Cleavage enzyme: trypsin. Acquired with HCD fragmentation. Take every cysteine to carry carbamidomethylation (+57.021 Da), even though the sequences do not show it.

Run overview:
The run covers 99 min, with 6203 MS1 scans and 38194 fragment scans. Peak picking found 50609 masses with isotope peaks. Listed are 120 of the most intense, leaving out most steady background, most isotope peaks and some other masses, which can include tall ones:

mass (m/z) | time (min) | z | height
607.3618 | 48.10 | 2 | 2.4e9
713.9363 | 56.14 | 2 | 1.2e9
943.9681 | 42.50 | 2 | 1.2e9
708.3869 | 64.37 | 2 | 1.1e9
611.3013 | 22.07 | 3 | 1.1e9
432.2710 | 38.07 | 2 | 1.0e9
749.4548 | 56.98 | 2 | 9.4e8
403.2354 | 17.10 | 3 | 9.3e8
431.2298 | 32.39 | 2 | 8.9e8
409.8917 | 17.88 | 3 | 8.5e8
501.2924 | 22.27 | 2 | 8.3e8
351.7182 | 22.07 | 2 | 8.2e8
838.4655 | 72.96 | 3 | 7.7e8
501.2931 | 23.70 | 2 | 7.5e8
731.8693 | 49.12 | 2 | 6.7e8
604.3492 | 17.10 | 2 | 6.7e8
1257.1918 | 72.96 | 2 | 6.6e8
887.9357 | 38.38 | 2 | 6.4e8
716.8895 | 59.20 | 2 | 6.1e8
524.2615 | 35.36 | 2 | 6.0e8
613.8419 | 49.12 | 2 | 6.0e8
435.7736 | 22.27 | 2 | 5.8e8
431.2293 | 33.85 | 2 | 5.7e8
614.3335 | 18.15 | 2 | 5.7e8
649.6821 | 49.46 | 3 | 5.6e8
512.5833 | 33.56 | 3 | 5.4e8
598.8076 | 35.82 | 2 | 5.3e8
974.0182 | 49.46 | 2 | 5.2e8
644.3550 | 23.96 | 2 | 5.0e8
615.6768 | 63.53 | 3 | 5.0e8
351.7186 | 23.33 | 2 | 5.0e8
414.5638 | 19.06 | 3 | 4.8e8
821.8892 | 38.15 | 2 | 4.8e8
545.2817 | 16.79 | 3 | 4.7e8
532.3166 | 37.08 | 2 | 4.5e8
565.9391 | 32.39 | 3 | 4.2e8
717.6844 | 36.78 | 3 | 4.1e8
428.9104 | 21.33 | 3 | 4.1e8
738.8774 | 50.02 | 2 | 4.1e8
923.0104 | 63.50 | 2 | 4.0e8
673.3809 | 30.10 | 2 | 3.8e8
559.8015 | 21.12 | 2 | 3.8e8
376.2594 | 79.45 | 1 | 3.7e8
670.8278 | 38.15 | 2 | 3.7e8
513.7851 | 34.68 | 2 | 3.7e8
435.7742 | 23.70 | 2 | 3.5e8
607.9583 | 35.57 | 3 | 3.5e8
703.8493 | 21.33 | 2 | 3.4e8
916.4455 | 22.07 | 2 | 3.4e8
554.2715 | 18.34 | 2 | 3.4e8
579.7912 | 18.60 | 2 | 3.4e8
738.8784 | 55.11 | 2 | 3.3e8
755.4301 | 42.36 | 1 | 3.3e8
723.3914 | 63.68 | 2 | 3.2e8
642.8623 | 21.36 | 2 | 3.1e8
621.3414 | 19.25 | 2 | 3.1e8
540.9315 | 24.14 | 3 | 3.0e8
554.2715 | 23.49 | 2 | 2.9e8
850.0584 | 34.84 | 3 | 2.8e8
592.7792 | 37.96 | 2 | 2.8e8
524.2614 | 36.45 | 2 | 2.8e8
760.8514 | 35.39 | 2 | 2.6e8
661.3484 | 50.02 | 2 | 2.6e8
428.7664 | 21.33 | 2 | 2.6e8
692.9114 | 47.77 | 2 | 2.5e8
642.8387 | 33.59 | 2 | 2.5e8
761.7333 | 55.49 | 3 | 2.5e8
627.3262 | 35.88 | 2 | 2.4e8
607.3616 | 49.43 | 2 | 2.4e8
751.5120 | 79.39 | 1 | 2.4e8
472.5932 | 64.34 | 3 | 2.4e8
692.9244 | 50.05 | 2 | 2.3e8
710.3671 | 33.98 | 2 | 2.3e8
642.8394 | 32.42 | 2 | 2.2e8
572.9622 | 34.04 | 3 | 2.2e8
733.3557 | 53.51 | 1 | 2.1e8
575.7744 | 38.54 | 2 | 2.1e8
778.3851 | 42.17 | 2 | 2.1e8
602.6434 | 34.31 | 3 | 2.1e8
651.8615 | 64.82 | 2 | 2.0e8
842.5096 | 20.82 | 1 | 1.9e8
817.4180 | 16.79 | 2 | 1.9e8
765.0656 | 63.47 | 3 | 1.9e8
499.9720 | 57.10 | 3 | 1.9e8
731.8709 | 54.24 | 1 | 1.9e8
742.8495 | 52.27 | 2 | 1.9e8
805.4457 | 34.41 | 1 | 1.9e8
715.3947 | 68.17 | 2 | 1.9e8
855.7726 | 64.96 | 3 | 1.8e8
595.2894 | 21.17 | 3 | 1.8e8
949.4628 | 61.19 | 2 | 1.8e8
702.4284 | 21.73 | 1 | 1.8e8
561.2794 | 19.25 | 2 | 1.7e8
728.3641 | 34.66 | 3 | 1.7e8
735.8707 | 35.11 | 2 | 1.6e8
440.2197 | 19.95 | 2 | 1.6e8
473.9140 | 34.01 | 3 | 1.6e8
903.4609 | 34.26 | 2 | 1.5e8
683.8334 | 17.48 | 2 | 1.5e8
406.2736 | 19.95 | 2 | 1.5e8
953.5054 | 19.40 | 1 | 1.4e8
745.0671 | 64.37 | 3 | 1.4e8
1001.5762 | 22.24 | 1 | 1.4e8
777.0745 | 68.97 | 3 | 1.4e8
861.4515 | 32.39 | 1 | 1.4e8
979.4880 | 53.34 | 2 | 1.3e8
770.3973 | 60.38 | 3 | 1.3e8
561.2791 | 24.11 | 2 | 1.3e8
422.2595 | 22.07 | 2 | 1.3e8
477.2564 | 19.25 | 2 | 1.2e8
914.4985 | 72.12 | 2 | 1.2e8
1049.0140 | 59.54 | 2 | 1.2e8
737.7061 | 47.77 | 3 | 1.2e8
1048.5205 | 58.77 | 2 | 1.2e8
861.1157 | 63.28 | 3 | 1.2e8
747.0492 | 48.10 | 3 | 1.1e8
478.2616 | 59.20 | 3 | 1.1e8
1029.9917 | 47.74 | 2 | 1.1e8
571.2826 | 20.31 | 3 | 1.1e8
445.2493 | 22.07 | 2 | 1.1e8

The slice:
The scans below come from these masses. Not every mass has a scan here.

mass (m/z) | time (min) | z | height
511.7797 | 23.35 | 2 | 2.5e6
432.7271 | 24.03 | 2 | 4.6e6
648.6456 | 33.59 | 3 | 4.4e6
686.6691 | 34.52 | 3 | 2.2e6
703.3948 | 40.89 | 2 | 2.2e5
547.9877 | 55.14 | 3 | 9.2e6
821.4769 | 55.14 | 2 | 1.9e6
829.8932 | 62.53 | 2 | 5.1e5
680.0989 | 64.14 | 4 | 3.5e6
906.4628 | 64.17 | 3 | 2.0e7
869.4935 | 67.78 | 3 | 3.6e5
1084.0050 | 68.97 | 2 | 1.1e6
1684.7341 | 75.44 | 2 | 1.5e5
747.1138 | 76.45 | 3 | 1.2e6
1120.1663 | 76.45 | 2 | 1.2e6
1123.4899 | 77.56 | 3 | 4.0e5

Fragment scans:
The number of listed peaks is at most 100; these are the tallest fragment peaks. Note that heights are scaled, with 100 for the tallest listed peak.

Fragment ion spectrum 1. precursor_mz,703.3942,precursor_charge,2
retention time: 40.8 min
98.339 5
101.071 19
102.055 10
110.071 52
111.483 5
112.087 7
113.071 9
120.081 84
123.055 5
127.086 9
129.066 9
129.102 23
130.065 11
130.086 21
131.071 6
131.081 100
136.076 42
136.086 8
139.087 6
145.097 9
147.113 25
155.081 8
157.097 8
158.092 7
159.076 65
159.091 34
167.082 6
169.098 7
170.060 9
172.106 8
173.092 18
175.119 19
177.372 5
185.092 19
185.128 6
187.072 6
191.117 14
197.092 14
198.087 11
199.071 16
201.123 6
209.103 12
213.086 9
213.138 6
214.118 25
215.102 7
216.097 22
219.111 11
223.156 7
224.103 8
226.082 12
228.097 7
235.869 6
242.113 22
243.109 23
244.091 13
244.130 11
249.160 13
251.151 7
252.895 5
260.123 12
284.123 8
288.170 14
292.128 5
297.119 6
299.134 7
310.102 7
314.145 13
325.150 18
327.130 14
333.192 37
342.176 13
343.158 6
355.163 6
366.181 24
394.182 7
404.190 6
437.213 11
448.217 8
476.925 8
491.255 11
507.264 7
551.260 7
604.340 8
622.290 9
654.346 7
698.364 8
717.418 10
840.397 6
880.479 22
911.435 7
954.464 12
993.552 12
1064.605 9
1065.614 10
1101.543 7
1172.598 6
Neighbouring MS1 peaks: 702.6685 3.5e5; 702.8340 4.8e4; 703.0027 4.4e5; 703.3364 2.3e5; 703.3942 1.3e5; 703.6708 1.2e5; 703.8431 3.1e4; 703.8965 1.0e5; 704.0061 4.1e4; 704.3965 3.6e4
What each peak is:
175.119 → y1
491.255 → y5
604.340 → y6
717.418 → y7
880.479 → y8
1064.605 → y10
214.118 → b2
342.176 → b3
158.092 → y1-NH3
197.092 → b2-NH3
325.150 → b3-NH3
101.071 → imm(Q)
112.087 → imm(R-NH3)
136.076 → imm(Y)
1065.614 → y10 13C
Putative peptide: VNQAIYLISTGAR
Certainty: 90%
Alternatives: none in contention
Looks chimeric with: SATGTTNETAAFANAHIDWK (3+, m/z 702.67): y1 147.113, b2 159.076, b3 260.123, y2 333.192, y3 448.217, y5 698.364, y9 1101.543

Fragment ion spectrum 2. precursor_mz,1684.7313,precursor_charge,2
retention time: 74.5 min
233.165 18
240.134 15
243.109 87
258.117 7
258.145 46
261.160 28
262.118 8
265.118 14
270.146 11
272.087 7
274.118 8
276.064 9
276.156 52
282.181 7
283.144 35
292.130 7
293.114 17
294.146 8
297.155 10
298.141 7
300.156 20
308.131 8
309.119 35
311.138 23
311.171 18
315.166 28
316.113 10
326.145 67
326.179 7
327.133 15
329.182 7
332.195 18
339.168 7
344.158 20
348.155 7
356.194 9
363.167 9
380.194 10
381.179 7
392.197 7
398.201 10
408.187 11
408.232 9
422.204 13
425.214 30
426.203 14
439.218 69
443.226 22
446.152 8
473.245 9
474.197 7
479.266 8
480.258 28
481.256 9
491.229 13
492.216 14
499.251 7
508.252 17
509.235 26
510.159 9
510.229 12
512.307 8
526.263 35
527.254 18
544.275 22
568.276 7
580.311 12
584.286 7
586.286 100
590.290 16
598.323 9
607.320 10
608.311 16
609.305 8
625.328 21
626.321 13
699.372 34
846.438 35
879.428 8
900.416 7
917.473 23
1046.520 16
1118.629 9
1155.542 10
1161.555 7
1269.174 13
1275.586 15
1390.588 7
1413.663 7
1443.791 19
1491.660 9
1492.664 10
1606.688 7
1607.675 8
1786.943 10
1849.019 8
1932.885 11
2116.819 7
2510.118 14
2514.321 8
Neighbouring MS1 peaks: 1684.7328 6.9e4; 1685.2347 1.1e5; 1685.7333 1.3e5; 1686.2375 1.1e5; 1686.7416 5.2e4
What each peak is:
276.156 → y2
439.218 → y3
586.286 → y4
699.372 → y5
846.438 → y6
917.473 → y7
1046.520 → y8
1161.555 → y9
1275.586 → y10
1491.660 → y12
1606.688 → y13
315.166 → b3
443.226 → b4
544.275 → b5
258.145 → y2-H2O
568.276 → y4-H2O
297.155 → b3-H2O
298.141 → b3-NH3
425.214 → b4-H2O
426.203 → b4-NH3
526.263 → b5-H2O
625.328 → b6-H2O
626.321 → b6-NH3
274.118 → internal FGS-H2O
292.130 → internal FGS
311.171 → internal QTV-H2O
316.113 → internal DEA
326.145 → internal NQT-H2O
329.182 → internal QTV
332.195 → internal AFI
344.158 → internal NQT
348.155 → internal EAF
356.194 → internal LNQ
446.152 → internal DTDN
479.266 → internal AFIF
1492.664 → y12 13C
Putative peptide: SLNQTVFGSYGVDCSFDTDNDEAFIFYEK
Certainty: 99%
Alternatives: none in contention

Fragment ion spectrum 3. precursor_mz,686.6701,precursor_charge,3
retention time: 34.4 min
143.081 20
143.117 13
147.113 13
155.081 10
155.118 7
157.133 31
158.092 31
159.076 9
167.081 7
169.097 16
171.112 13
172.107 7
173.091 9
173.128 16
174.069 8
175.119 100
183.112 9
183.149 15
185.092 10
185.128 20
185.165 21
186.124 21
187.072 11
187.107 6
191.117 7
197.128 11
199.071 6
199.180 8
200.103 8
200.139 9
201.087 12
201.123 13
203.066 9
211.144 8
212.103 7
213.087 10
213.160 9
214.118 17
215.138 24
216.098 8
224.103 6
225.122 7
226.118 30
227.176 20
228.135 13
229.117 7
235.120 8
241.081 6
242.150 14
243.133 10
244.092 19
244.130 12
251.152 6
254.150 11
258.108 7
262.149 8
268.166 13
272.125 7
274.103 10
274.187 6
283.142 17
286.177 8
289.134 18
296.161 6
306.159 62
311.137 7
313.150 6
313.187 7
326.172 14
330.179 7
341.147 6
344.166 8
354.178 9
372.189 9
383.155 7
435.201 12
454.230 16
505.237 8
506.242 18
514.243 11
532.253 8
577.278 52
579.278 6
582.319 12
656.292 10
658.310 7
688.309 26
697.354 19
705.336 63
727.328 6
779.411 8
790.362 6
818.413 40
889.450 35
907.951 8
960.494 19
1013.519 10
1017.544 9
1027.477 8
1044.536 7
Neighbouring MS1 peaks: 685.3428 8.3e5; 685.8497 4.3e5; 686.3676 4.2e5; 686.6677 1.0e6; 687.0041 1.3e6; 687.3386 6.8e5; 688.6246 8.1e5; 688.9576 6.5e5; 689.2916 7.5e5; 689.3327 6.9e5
What each peak is:
175.119 → y1
306.159 → y2
435.201 → y3
506.242 → y4
577.278 → y5
705.336 → y6
818.413 → y7
889.450 → y8
960.494 → y9
907.951 → y17 2+
244.092 → b3
372.189 → b4
235.120 → b5 2+
582.319 → b6
697.354 → b7
1027.477 → b10
514.243 → b10 2+
158.092 → y1-NH3
289.134 → y2-NH3
688.309 → y6-NH3
344.166 → y6-H2O 2+
1013.519 → y10-H2O
354.178 → b4-H2O
226.118 → b5-H2O 2+
505.237 → b10-H2O 2+
216.098 → a3
143.081 → internal AA
157.133 → internal AI-CO
159.076 → internal DA-CO
172.107 → internal QA-CO
173.091 → internal AE-CO
183.149 → internal PL-CO
185.128 → internal AI
187.072 → internal DA
200.103 → internal QA
201.087 → internal AE
201.123 → internal LD-CO
203.066 → internal SD
211.144 → internal PL
214.118 → internal AAA
229.117 → internal LD
242.150 → internal IQ
244.130 → internal DK
258.108 → internal DAA
272.125 → internal AAE
274.103 → internal SDA
313.187 → internal AIQ
326.172 → internal PLD
454.230 → internal PLDQ
656.292 → internal PLDQSD
Putative peptide: AGDKPLDQSDAAAIQAAEMR
Certainty: 99%
Alternatives: none in contention

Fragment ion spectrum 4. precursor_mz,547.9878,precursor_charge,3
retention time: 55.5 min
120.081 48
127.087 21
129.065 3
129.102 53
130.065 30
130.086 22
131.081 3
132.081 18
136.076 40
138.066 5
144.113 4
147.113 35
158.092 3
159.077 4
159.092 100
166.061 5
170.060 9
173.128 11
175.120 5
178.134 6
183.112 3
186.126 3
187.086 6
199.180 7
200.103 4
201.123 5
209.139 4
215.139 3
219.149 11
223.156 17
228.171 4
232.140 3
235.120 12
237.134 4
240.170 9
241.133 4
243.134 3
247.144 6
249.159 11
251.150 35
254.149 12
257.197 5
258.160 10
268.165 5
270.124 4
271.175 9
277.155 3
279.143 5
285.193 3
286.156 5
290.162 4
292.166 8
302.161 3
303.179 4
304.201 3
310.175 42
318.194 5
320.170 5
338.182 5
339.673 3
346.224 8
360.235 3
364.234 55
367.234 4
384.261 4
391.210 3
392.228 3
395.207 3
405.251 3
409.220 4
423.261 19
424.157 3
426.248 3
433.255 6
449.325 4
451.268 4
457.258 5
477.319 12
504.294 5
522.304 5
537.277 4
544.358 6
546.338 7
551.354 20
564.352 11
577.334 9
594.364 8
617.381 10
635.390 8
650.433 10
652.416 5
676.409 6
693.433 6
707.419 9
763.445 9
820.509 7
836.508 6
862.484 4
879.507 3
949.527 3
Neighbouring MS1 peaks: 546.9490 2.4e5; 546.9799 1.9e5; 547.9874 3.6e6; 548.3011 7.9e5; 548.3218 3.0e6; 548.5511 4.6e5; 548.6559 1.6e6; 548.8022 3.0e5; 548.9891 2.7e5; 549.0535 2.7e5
What each peak is:
147.113 → y1
310.175 → y2
423.261 → y3
594.364 → y4
693.433 → y5
879.507 → y6
504.294 → y7 2+
364.234 → b3
477.319 → b4
564.352 → b5
635.390 → b6
318.194 → b6 2+
763.445 → b7
949.527 → b8
129.102 → y1-H2O
130.086 → y1-NH3
292.166 → y2-H2O
405.251 → y3-H2O
577.334 → y4-NH3
676.409 → y5-NH3
862.484 → y6-NH3
346.224 → b3-H2O
546.338 → b5-H2O
617.381 → b6-H2O
199.180 → a2
449.325 → a4
131.081 → internal SA-CO
159.077 → internal SA
173.128 → internal LS-CO
183.112 → internal LS-H2O
200.103 → internal AQ
201.123 → internal LS
223.156 → internal LH-CO
249.159 → internal LY-CO
251.150 → internal LH
257.197 → internal K[+43.0058]L-CO
258.160 → internal WV-CO
271.175 → internal VK[+43.0058]
277.155 → internal LY
285.193 → internal K[+43.0058]L
286.156 → internal WV
320.170 → internal HLS-H2O
338.182 → internal HLS
384.261 → internal VK[+43.0058]L
409.220 → internal HLSA
451.268 → internal LHLS
457.258 → internal WVK[+43.0058]
136.076 → imm(Y)
159.092 → imm(W)
Putative peptide: LLHLSAQWVK[+43.0058]LYK
Certainty: 90%
Alternatives: none in contention

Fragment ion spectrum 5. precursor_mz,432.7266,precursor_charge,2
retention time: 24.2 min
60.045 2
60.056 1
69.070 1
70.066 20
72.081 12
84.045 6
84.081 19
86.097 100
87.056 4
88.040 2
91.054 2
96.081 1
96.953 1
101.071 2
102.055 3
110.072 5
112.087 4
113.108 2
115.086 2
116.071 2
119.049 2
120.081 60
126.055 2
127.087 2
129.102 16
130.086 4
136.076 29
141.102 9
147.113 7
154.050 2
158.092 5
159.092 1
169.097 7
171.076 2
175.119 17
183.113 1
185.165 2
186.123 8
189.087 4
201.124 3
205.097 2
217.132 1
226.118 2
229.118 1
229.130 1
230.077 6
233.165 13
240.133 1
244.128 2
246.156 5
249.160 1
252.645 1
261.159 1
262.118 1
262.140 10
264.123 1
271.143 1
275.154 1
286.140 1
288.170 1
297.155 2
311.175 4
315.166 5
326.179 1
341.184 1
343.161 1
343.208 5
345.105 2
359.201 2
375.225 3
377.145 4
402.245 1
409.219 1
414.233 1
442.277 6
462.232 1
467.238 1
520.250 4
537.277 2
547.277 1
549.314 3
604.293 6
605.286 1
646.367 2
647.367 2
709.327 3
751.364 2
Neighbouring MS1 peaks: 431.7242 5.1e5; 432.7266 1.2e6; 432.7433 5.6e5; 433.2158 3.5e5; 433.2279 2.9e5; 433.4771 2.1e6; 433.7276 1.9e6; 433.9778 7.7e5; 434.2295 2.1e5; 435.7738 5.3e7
What each peak is:
147.113 → y1
262.140 → y2
375.225 → y3
547.277 → y5
604.293 → y6
751.364 → y7
261.159 → b2
129.102 → y1-H2O
130.086 → y1-NH3
244.128 → y2-H2O
233.165 → a2
201.124 → internal DI-CO
205.097 → internal FG
229.118 → internal DI
230.077 → internal GGD
262.118 → internal FGG
286.140 → internal GDI
343.161 → internal GGDI
377.145 → internal FGGD
84.081 → imm(K-NH3)
86.097 → imm(L/I)
88.040 → imm(D)
120.081 → imm(F)
Putative peptide: LFGGDIDK
Certainty: 90%
Alternatives: IFGGDIDK [5%]

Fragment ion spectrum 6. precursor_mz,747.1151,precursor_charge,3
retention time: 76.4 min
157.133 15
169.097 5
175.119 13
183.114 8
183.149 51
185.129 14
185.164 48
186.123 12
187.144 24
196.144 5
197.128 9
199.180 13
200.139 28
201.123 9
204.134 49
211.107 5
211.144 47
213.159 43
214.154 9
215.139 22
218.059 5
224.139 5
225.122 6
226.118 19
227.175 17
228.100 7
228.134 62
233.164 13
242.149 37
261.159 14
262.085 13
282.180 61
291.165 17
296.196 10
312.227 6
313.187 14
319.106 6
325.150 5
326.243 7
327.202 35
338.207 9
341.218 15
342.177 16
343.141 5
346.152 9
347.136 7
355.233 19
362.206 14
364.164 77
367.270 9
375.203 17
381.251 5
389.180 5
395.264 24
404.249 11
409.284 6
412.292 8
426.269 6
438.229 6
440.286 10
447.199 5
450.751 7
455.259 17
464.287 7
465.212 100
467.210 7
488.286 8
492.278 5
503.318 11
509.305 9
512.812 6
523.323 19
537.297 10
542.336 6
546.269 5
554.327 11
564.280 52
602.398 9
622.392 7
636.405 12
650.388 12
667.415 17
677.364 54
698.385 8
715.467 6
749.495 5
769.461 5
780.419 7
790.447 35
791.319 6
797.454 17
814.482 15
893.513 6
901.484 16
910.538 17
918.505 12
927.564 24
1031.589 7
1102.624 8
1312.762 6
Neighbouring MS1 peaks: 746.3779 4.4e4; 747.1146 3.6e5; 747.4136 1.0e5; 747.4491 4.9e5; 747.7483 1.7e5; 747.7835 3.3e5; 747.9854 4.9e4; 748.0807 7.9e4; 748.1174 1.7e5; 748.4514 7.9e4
What each peak is:
204.134 → y2
364.164 → y3
465.212 → y4
564.280 → y5
677.364 → y6
790.447 → y7
918.505 → y8
1031.589 → y9
1102.624 → y10
1312.762 → y12
213.159 → b2
327.202 → b3
440.286 → b4
554.327 → b5
667.415 → b6
814.482 → b7
927.564 → b8
186.123 → y2-H2O
346.152 → y3-H2O
347.136 → y3-NH3
447.199 → y4-H2O
546.269 → y5-H2O
901.484 → y8-NH3
450.751 → y8-H2O 2+
537.297 → b5-NH3
650.388 → b6-NH3
797.454 → b7-NH3
910.538 → b8-NH3
185.164 → a2
412.292 → a4
157.133 → internal LA-CO
183.114 → internal VT-H2O
183.149 → internal LP-CO
185.129 → internal LA
199.180 → internal LL-CO
200.139 → internal LN-CO
201.123 → internal VT
211.144 → internal LP
214.154 → internal LQ-CO
218.059 → internal CG
227.175 → internal LL
228.134 → internal LN
233.164 → internal IF-CO
242.149 → internal LQ
261.159 → internal IF
262.085 → internal TC
282.180 → internal PLA
313.187 → internal ALQ
319.106 → internal TCG
326.243 → internal LLV
341.218 → internal LNL
342.177 → internal NLN
355.233 → internal LQL
375.203 → internal NIF
395.264 → internal LPLA
426.269 → internal LALQ
455.259 → internal LNLN
488.286 → internal LNIF
523.323 → internal PLALQ
636.405 → internal PLALQL
Putative peptide: VLNLNIFLPLALQLLVTCGK
Certainty: 99%
Alternatives: none in contention

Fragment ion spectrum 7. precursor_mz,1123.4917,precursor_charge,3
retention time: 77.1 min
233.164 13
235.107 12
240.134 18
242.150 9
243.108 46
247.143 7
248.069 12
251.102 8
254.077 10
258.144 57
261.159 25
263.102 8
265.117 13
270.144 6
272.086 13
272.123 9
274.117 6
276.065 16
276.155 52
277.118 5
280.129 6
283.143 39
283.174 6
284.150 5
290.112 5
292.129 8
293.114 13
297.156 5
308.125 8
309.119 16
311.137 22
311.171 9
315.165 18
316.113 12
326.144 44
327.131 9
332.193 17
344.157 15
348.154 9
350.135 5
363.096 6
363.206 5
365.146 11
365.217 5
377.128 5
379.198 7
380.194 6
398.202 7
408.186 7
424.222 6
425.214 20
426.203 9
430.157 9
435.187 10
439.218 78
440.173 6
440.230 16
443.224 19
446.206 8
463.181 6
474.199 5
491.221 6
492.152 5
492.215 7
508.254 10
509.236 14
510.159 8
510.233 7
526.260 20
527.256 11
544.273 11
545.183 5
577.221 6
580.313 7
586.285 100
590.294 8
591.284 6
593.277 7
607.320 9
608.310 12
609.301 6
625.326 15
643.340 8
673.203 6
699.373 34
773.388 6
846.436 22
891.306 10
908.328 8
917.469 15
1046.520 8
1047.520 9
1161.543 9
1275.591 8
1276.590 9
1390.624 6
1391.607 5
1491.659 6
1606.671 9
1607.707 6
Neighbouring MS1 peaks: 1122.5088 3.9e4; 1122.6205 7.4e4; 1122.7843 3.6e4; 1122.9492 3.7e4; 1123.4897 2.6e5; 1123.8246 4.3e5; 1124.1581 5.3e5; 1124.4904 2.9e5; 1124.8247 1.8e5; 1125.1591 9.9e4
Same neutral mass as scan 2, at another charge, but 3 min later. Shared peaks include that scan's y5, y6, y7, y8, y9, y10, y12 and y13.
What each peak is:
276.155 → y2
439.218 → y3
586.285 → y4
699.373 → y5
846.436 → y6
917.469 → y7
1046.520 → y8
1161.543 → y9
1275.591 → y10
1390.624 → y11
1491.659 → y12
1606.671 → y13
315.165 → b3
443.224 → b4
544.273 → b5
643.340 → b6
258.144 → y2-H2O
297.156 → b3-H2O
425.214 → b4-H2O
426.203 → b4-NH3
526.260 → b5-H2O
625.326 → b6-H2O
773.388 → b7-NH3
233.164 → internal FI-CO
235.107 → internal SF
243.108 → internal NQ
247.143 → internal VF
248.069 → internal CS
251.102 → internal SY
261.159 → internal FI
263.102 → internal FD
265.117 → internal YE-CO
272.123 → internal GVD
274.117 → internal FGS-H2O
276.065 → internal DC
283.143 → internal FY-CO
290.112 → internal GSY-H2O
292.129 → internal FGS
293.114 → internal YE
308.125 → internal GSY
311.137 → internal FY
316.113 → internal DEA
326.144 → internal NQT-H2O
332.193 → internal AFI
344.157 → internal NQT
348.154 → internal EAF
350.135 → internal SFD
363.096 → internal DCS
365.146 → internal GSYG
424.222 → internal IFY
430.157 → internal NDEA
435.187 → internal YGVD
463.181 → internal DEAF
1047.520 → y8 13C
1276.590 → y10 13C
Putative peptide: SLNQTVFGSYGVDCSFDTDNDEAFIFYEK
Certainty: 99%
Alternatives: none in contention

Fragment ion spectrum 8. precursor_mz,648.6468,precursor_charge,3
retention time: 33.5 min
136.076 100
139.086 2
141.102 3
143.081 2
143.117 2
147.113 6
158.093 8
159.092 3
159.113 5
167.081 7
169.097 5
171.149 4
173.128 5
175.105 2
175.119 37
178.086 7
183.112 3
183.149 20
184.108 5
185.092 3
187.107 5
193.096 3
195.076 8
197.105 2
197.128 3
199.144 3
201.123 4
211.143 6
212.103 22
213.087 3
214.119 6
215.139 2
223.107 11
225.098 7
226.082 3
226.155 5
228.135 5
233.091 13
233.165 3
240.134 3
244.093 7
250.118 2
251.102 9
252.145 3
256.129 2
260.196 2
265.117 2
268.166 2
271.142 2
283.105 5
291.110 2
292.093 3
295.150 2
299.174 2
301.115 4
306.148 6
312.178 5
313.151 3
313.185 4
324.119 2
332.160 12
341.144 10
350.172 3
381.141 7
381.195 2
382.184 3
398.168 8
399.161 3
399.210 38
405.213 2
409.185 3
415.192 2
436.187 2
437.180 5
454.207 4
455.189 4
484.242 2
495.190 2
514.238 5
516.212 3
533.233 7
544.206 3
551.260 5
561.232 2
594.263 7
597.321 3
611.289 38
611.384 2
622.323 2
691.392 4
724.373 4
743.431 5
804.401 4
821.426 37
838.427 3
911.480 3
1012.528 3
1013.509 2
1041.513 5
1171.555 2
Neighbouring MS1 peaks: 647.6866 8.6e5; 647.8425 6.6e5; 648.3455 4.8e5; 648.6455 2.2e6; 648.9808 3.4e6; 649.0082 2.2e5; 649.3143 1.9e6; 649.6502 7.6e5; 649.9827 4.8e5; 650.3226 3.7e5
What each peak is:
175.119 → y1
312.178 → y2
399.210 → y3
514.238 → y4
611.289 → y5
306.148 → y5 2+
724.373 → y6
821.426 → y7
1041.513 → y9
251.102 → b2
350.172 → b3
158.093 → y1-NH3
295.150 → y2-NH3
381.195 → y3-H2O
382.184 → y3-NH3
594.263 → y5-NH3
804.401 → y7-NH3
233.091 → b2-H2O
332.160 → b3-H2O
223.107 → a2
159.113 → internal SV-CO
169.097 → internal SV-H2O
171.149 → internal VV-CO
183.149 → internal PL-CO
184.108 → internal NP-CO
185.092 → internal PD-CO
187.107 → internal SV
197.105 → internal SH-CO
199.144 → internal VV
211.143 → internal PL
212.103 → internal NP
213.087 → internal PD
214.119 → internal VN
225.098 → internal SH
226.082 → internal NE-H2O
244.093 → internal NE
283.105 → internal NEG-H2O
301.115 → internal NEG
313.185 → internal VVN
341.144 → internal PNE
398.168 → internal PNEG
437.180 → internal PDSH
455.189 → internal NPNE
561.232 → internal PNEGY
136.076 → imm(Y)
Putative peptide: YSVVNPNEGYPLPDSHR
Certainty: 99%
Alternatives: none in contention

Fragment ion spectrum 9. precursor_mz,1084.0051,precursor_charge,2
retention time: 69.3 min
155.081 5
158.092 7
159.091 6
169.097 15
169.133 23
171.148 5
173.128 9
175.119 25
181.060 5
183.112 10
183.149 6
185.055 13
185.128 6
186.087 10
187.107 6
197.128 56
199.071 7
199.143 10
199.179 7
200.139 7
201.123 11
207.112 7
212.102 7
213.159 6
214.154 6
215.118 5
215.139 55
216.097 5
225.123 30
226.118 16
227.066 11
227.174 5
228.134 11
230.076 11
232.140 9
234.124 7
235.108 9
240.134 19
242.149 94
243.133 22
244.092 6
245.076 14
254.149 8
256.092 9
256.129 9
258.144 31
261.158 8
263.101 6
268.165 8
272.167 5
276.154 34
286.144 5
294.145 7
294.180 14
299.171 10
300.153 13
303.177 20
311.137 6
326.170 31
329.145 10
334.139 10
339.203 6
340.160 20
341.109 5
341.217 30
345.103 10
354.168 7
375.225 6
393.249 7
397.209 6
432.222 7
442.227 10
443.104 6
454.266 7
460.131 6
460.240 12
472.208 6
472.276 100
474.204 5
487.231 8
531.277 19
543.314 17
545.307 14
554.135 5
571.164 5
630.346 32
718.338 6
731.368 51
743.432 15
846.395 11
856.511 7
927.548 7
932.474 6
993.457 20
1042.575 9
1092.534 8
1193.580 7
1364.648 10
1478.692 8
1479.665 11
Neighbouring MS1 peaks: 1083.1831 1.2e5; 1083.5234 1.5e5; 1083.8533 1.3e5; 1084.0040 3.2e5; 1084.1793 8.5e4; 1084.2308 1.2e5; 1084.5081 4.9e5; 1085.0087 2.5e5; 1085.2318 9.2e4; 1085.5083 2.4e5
What each peak is:
276.154 → y2
375.225 → y3
472.276 → y4
543.314 → y5
630.346 → y6
743.432 → y7
856.511 → y8
927.548 → y9
1042.575 → y10
243.133 → b2
258.144 → y2-H2O
454.266 → y4-H2O
225.123 → b2-H2O
354.168 → b3-H2O
215.139 → a2
256.129 → internal SAP
268.165 → internal APV
300.153 → internal DAL
326.170 → internal PVE
334.139 → internal FDA
345.103 → internal DND
397.209 → internal APVE
460.131 → internal DNDD
Putative peptide: ELEDNDDFFDALISAPVEK
Certainty: 99%
Alternatives: none in contention

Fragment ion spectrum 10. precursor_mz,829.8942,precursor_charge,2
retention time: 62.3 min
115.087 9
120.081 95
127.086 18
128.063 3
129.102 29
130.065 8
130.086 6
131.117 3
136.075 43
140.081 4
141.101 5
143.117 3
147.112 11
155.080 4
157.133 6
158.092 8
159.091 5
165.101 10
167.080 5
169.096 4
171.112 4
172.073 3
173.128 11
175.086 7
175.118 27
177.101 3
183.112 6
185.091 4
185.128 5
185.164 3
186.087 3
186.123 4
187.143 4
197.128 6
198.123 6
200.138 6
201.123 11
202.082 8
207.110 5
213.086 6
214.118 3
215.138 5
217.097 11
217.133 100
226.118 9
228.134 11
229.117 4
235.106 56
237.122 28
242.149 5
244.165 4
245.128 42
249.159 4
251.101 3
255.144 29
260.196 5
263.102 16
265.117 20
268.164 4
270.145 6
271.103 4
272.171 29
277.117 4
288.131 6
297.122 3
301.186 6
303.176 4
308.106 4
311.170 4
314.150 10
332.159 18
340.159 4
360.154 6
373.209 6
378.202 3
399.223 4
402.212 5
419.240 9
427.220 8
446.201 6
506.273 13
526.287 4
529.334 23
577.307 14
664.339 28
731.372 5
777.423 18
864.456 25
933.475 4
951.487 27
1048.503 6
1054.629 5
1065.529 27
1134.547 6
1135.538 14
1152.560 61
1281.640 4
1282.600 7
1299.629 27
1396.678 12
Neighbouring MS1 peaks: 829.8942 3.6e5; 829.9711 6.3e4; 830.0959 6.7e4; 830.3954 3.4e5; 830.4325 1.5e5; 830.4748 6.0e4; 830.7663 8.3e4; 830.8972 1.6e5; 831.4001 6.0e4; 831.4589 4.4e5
What each peak is:
175.118 → y1
272.171 → y2
419.240 → y3
506.273 → y4
577.307 → y5
664.339 → y6
777.423 → y7
864.456 → y8
951.487 → y9
1065.529 → y10
1152.560 → y11
1299.629 → y12
1396.678 → y13
263.102 → b2
360.154 → b3
158.092 → y1-NH3
255.144 → y2-NH3
402.212 → y3-NH3
933.475 → y9-H2O
1048.503 → y10-NH3
1134.547 → y11-H2O
1135.538 → y11-NH3
1282.600 → y12-NH3
235.106 → a2
332.159 → a3
173.128 → internal SL-CO
183.112 → internal SL-H2O
201.123 → internal SL
202.082 → internal SN
217.133 → internal FP-CO
245.128 → internal FP
446.201 → internal PFSN
120.081 → imm(F)
Putative peptide: DFPFSNSSLSASFPR
Certainty: 99%
Alternatives: none in contention

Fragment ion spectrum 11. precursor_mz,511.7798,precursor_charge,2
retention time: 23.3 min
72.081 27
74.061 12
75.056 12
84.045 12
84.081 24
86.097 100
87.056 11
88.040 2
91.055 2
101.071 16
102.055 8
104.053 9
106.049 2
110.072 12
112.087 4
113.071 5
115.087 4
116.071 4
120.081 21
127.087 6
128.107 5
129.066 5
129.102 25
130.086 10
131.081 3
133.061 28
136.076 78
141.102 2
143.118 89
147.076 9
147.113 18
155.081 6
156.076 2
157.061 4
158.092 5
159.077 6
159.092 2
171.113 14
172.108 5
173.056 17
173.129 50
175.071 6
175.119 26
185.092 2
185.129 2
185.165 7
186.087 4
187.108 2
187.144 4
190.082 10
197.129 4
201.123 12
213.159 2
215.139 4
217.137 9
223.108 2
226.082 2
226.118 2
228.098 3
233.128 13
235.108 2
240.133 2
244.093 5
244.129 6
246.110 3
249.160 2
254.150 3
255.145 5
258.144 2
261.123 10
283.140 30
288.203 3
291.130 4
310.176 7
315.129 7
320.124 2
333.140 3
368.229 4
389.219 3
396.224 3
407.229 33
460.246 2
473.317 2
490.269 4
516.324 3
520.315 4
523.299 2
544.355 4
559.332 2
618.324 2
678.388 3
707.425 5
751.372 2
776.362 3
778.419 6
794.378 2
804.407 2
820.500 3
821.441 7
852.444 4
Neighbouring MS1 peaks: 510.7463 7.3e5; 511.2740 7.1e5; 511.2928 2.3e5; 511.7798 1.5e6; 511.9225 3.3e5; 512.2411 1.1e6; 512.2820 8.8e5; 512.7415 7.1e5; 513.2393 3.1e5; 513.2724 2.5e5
What each peak is:
147.113 → y1
310.176 → y2
407.229 → y3
520.315 → y4
678.388 → y6
852.444 → y8
171.113 → b2
258.144 → b3
129.102 → y1-H2O
130.086 → y1-NH3
389.219 → y3-H2O
240.133 → b3-H2O
143.118 → a2
228.098 → internal SSA-H2O
246.110 → internal SSA
333.140 → internal SSSA
84.081 → imm(K-NH3)
86.097 → imm(L/I)
136.076 → imm(Y)
Putative peptide: GISSSALPYK
Certainty: 80%
Alternatives: GISSSAIPYK [20%]

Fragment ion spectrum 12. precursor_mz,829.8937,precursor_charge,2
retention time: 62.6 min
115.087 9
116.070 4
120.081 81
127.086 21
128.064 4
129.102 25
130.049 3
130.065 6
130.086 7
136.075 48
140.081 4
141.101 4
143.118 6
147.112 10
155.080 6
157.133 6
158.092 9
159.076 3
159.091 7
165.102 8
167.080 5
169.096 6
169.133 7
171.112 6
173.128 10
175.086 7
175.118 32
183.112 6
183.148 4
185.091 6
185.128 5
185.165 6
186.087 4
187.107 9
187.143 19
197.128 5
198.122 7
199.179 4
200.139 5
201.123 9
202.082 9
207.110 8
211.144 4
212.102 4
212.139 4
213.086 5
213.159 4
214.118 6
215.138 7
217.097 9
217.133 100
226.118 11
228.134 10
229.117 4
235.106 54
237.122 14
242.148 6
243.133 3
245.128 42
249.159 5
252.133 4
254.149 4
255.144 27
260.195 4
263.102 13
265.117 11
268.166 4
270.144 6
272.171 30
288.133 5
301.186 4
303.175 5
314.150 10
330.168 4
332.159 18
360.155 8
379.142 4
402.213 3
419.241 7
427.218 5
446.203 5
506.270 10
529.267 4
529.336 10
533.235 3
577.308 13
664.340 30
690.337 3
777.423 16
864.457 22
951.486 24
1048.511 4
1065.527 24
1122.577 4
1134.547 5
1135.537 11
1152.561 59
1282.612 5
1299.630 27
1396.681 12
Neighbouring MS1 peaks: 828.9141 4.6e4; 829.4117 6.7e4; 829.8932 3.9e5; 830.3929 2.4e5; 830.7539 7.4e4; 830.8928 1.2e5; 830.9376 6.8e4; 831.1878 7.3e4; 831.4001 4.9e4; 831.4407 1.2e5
Same precursor as scan 10 and at about the same time. Shared peaks include that scan's y6, y7, y8, y9, y10, y11, y12 and y13.
What each peak is:
175.118 → y1
272.171 → y2
419.241 → y3
506.270 → y4
577.308 → y5
664.340 → y6
777.423 → y7
864.457 → y8
951.486 → y9
1065.527 → y10
1152.561 → y11
1299.630 → y12
1396.681 → y13
263.102 → b2
360.155 → b3
158.092 → y1-NH3
255.144 → y2-NH3
402.213 → y3-NH3
1048.511 → y10-NH3
1134.547 → y11-H2O
1135.537 → y11-NH3
1282.612 → y12-NH3
690.337 → y13-NH3 2+
235.106 → a2
332.159 → a3
159.076 → internal SA
173.128 → internal SL-CO
183.112 → internal SL-H2O
201.123 → internal SL
202.082 → internal SN
217.133 → internal FP-CO
245.128 → internal FP
446.203 → internal PFSN
533.235 → internal PFSNS
120.081 → imm(F)
Putative peptide: DFPFSNSSLSASFPR
Certainty: 99%
Alternatives: none in contention

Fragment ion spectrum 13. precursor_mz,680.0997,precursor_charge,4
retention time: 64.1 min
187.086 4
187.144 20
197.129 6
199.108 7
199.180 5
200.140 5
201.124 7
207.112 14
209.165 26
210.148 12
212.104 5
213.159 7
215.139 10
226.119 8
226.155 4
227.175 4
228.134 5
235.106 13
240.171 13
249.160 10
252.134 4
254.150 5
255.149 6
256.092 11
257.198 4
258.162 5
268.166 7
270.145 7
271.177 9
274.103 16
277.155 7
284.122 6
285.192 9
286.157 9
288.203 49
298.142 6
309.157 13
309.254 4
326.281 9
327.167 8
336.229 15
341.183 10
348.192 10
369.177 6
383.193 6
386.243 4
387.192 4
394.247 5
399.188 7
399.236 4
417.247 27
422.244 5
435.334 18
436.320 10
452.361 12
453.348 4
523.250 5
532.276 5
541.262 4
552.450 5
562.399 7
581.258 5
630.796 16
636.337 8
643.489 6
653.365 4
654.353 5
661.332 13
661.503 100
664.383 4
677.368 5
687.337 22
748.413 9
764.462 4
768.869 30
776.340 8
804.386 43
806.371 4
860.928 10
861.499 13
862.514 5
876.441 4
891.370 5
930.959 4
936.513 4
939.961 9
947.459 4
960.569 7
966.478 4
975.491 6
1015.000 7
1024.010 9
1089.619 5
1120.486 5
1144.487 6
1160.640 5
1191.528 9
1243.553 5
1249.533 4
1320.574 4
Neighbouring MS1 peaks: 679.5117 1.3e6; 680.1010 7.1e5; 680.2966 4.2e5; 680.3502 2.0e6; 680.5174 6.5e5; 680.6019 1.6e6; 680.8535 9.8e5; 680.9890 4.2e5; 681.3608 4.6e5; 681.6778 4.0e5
What each peak is:
288.203 → y2
417.247 → y3
532.276 → y4
776.340 → y6
891.370 → y7
581.258 → y9 2+
630.796 → y10 2+
687.337 → y11 2+
768.869 → y12 2+
804.386 → y13 2+
860.928 → y14 2+
939.961 → y16 2+
975.491 → y17 2+
1024.010 → y18 2+
274.103 → b3
387.192 → b4
271.177 → y2-NH3
399.236 → y3-H2O
1144.487 → y9-NH3
1243.553 → y10-NH3
930.959 → y16-H2O 2+
966.478 → y17-H2O 2+
1015.000 → y18-H2O 2+
256.092 → b3-H2O
369.177 → b4-H2O
541.262 → b5-NH3
653.365 → b6-H2O
654.353 → b6-NH3
226.119 → internal PAG
327.167 → internal PAGT
348.192 → internal IAY
386.243 → internal TIK[+43.0058]
Putative peptide: GDTIK[+43.0058]LPAGTIAYLVNRDDEDELR
Certainty: 90%
Alternatives: none in contention

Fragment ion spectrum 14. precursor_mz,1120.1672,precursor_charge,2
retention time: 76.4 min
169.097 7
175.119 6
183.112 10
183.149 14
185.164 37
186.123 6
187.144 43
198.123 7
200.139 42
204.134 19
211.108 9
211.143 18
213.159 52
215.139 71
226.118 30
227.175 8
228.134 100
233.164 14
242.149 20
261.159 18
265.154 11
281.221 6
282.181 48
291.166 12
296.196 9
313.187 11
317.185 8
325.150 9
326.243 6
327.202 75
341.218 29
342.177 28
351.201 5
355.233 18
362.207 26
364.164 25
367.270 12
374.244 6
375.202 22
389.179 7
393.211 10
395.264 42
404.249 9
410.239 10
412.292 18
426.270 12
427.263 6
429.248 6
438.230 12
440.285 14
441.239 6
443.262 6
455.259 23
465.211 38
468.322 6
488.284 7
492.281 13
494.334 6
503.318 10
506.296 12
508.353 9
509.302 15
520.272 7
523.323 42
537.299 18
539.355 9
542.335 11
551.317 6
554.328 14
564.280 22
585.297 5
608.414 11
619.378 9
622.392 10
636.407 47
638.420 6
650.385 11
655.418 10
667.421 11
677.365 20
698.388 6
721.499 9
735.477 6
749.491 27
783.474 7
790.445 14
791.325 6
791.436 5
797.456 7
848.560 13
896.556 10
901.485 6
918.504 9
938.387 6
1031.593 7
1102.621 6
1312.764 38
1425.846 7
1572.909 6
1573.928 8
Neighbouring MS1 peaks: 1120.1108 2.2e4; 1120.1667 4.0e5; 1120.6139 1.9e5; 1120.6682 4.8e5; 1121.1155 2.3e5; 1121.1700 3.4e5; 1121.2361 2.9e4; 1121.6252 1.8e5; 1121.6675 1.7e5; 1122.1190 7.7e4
Same neutral mass as scan 6, at another charge and at about the same time. The peaks in common include that scan's y4, y5, y6, y7, y8, y9, y10 and y12.
What each peak is:
204.134 → y2
364.164 → y3
465.211 → y4
564.280 → y5
677.365 → y6
790.445 → y7
918.504 → y8
1031.593 → y9
1102.621 → y10
1312.764 → y12
1425.846 → y13
1572.909 → y14
213.159 → b2
327.202 → b3
440.285 → b4
554.328 → b5
186.123 → y2-H2O
901.485 → y8-NH3
537.299 → b5-NH3
650.385 → b6-NH3
797.456 → b7-NH3
185.164 → a2
412.292 → a4
282.181 → internal PLA
313.187 → internal ALQ
326.243 → internal LLV
341.218 → internal LNL
342.177 → internal NLN
355.233 → internal LQL
374.244 → internal IFL
375.202 → internal NIF
395.264 → internal LPLA
426.270 → internal LALQ
455.259 → internal LNLN
488.284 → internal LNIF
523.323 → internal PLALQ
636.407 → internal PLALQL
Putative peptide: VLNLNIFLPLALQLLVTCGK
Certainty: 99%
Alternatives: none in contention

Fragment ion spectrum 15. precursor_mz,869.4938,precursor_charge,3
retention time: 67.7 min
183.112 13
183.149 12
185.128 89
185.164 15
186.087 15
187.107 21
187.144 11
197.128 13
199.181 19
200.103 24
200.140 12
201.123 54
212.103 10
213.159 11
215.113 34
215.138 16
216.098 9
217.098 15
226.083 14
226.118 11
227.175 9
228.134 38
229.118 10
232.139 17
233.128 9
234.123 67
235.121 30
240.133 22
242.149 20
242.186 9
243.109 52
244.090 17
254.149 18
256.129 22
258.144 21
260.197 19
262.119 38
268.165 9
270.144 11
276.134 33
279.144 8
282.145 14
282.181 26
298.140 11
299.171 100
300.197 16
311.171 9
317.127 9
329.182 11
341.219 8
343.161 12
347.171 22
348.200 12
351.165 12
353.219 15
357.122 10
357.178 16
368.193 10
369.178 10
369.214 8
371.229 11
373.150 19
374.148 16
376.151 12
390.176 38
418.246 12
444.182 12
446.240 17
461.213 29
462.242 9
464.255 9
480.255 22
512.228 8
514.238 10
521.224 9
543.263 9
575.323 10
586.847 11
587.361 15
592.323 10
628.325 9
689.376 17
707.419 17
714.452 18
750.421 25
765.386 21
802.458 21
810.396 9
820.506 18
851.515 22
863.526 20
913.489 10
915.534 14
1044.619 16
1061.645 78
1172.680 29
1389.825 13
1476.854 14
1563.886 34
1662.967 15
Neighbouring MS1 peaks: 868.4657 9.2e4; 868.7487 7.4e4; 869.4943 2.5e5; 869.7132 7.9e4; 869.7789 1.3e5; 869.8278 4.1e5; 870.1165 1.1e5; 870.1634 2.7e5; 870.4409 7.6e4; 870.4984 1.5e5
What each peak is:
260.197 → y2
187.144 → y3 2+
714.452 → y6
851.515 → y7
1061.645 → y9
1389.825 → y12
1476.854 → y13
1563.886 → y14
1662.967 → y15
185.128 → b2
299.171 → b3
446.240 → b4
242.186 → y2-H2O
1044.619 → y9-NH3
1172.680 → y10-NH3
586.847 → y10-NH3 2+
282.145 → b3-NH3
418.246 → a4
240.133 → internal AVS-H2O
258.144 → internal AVS
311.171 → internal SIQ-H2O
329.182 → internal SIQ
341.219 → internal LNL
347.171 → internal FQA
371.229 → internal AVSI
390.176 → internal NFQ
461.213 → internal NFQA
689.376 → internal PLHNLN
Putative peptide: AINFQAVSIVSSSIQPLHNLNLLK
Certainty: 99%
Alternatives: none in contention

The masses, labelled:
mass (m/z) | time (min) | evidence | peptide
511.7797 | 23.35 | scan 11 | GISSSALPYK (I or L uncertain)
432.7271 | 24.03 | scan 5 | LFGGDIDK
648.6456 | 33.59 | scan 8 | YSVVNPNEGYPLPDSHR
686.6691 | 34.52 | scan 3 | AGDKPLDQSDAAAIQAAEMR
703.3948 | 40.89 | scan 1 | VNQAIYLISTGAR
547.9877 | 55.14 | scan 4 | LLHLSAQWVK[+43.0058]LYK
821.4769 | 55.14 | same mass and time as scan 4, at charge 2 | LLHLSAQWVK[+43.0058]LYK
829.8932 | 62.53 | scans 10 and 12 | DFPFSNSSLSASFPR
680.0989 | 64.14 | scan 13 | GDTIK[+43.0058]LPAGTIAYLVNRDDEDELR
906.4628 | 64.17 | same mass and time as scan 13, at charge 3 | GDTIK[+43.0058]LPAGTIAYLVNRDDEDELR
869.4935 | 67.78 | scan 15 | AINFQAVSIVSSSIQPLHNLNLLK
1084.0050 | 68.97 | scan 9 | ELEDNDDFFDALISAPVEK
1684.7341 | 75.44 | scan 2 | SLNQTVFGSYGVDCSFDTDNDEAFIFYEK
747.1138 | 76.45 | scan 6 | VLNLNIFLPLALQLLVTCGK
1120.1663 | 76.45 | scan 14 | VLNLNIFLPLALQLLVTCGK
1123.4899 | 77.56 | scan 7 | SLNQTVFGSYGVDCSFDTDNDEAFIFYEK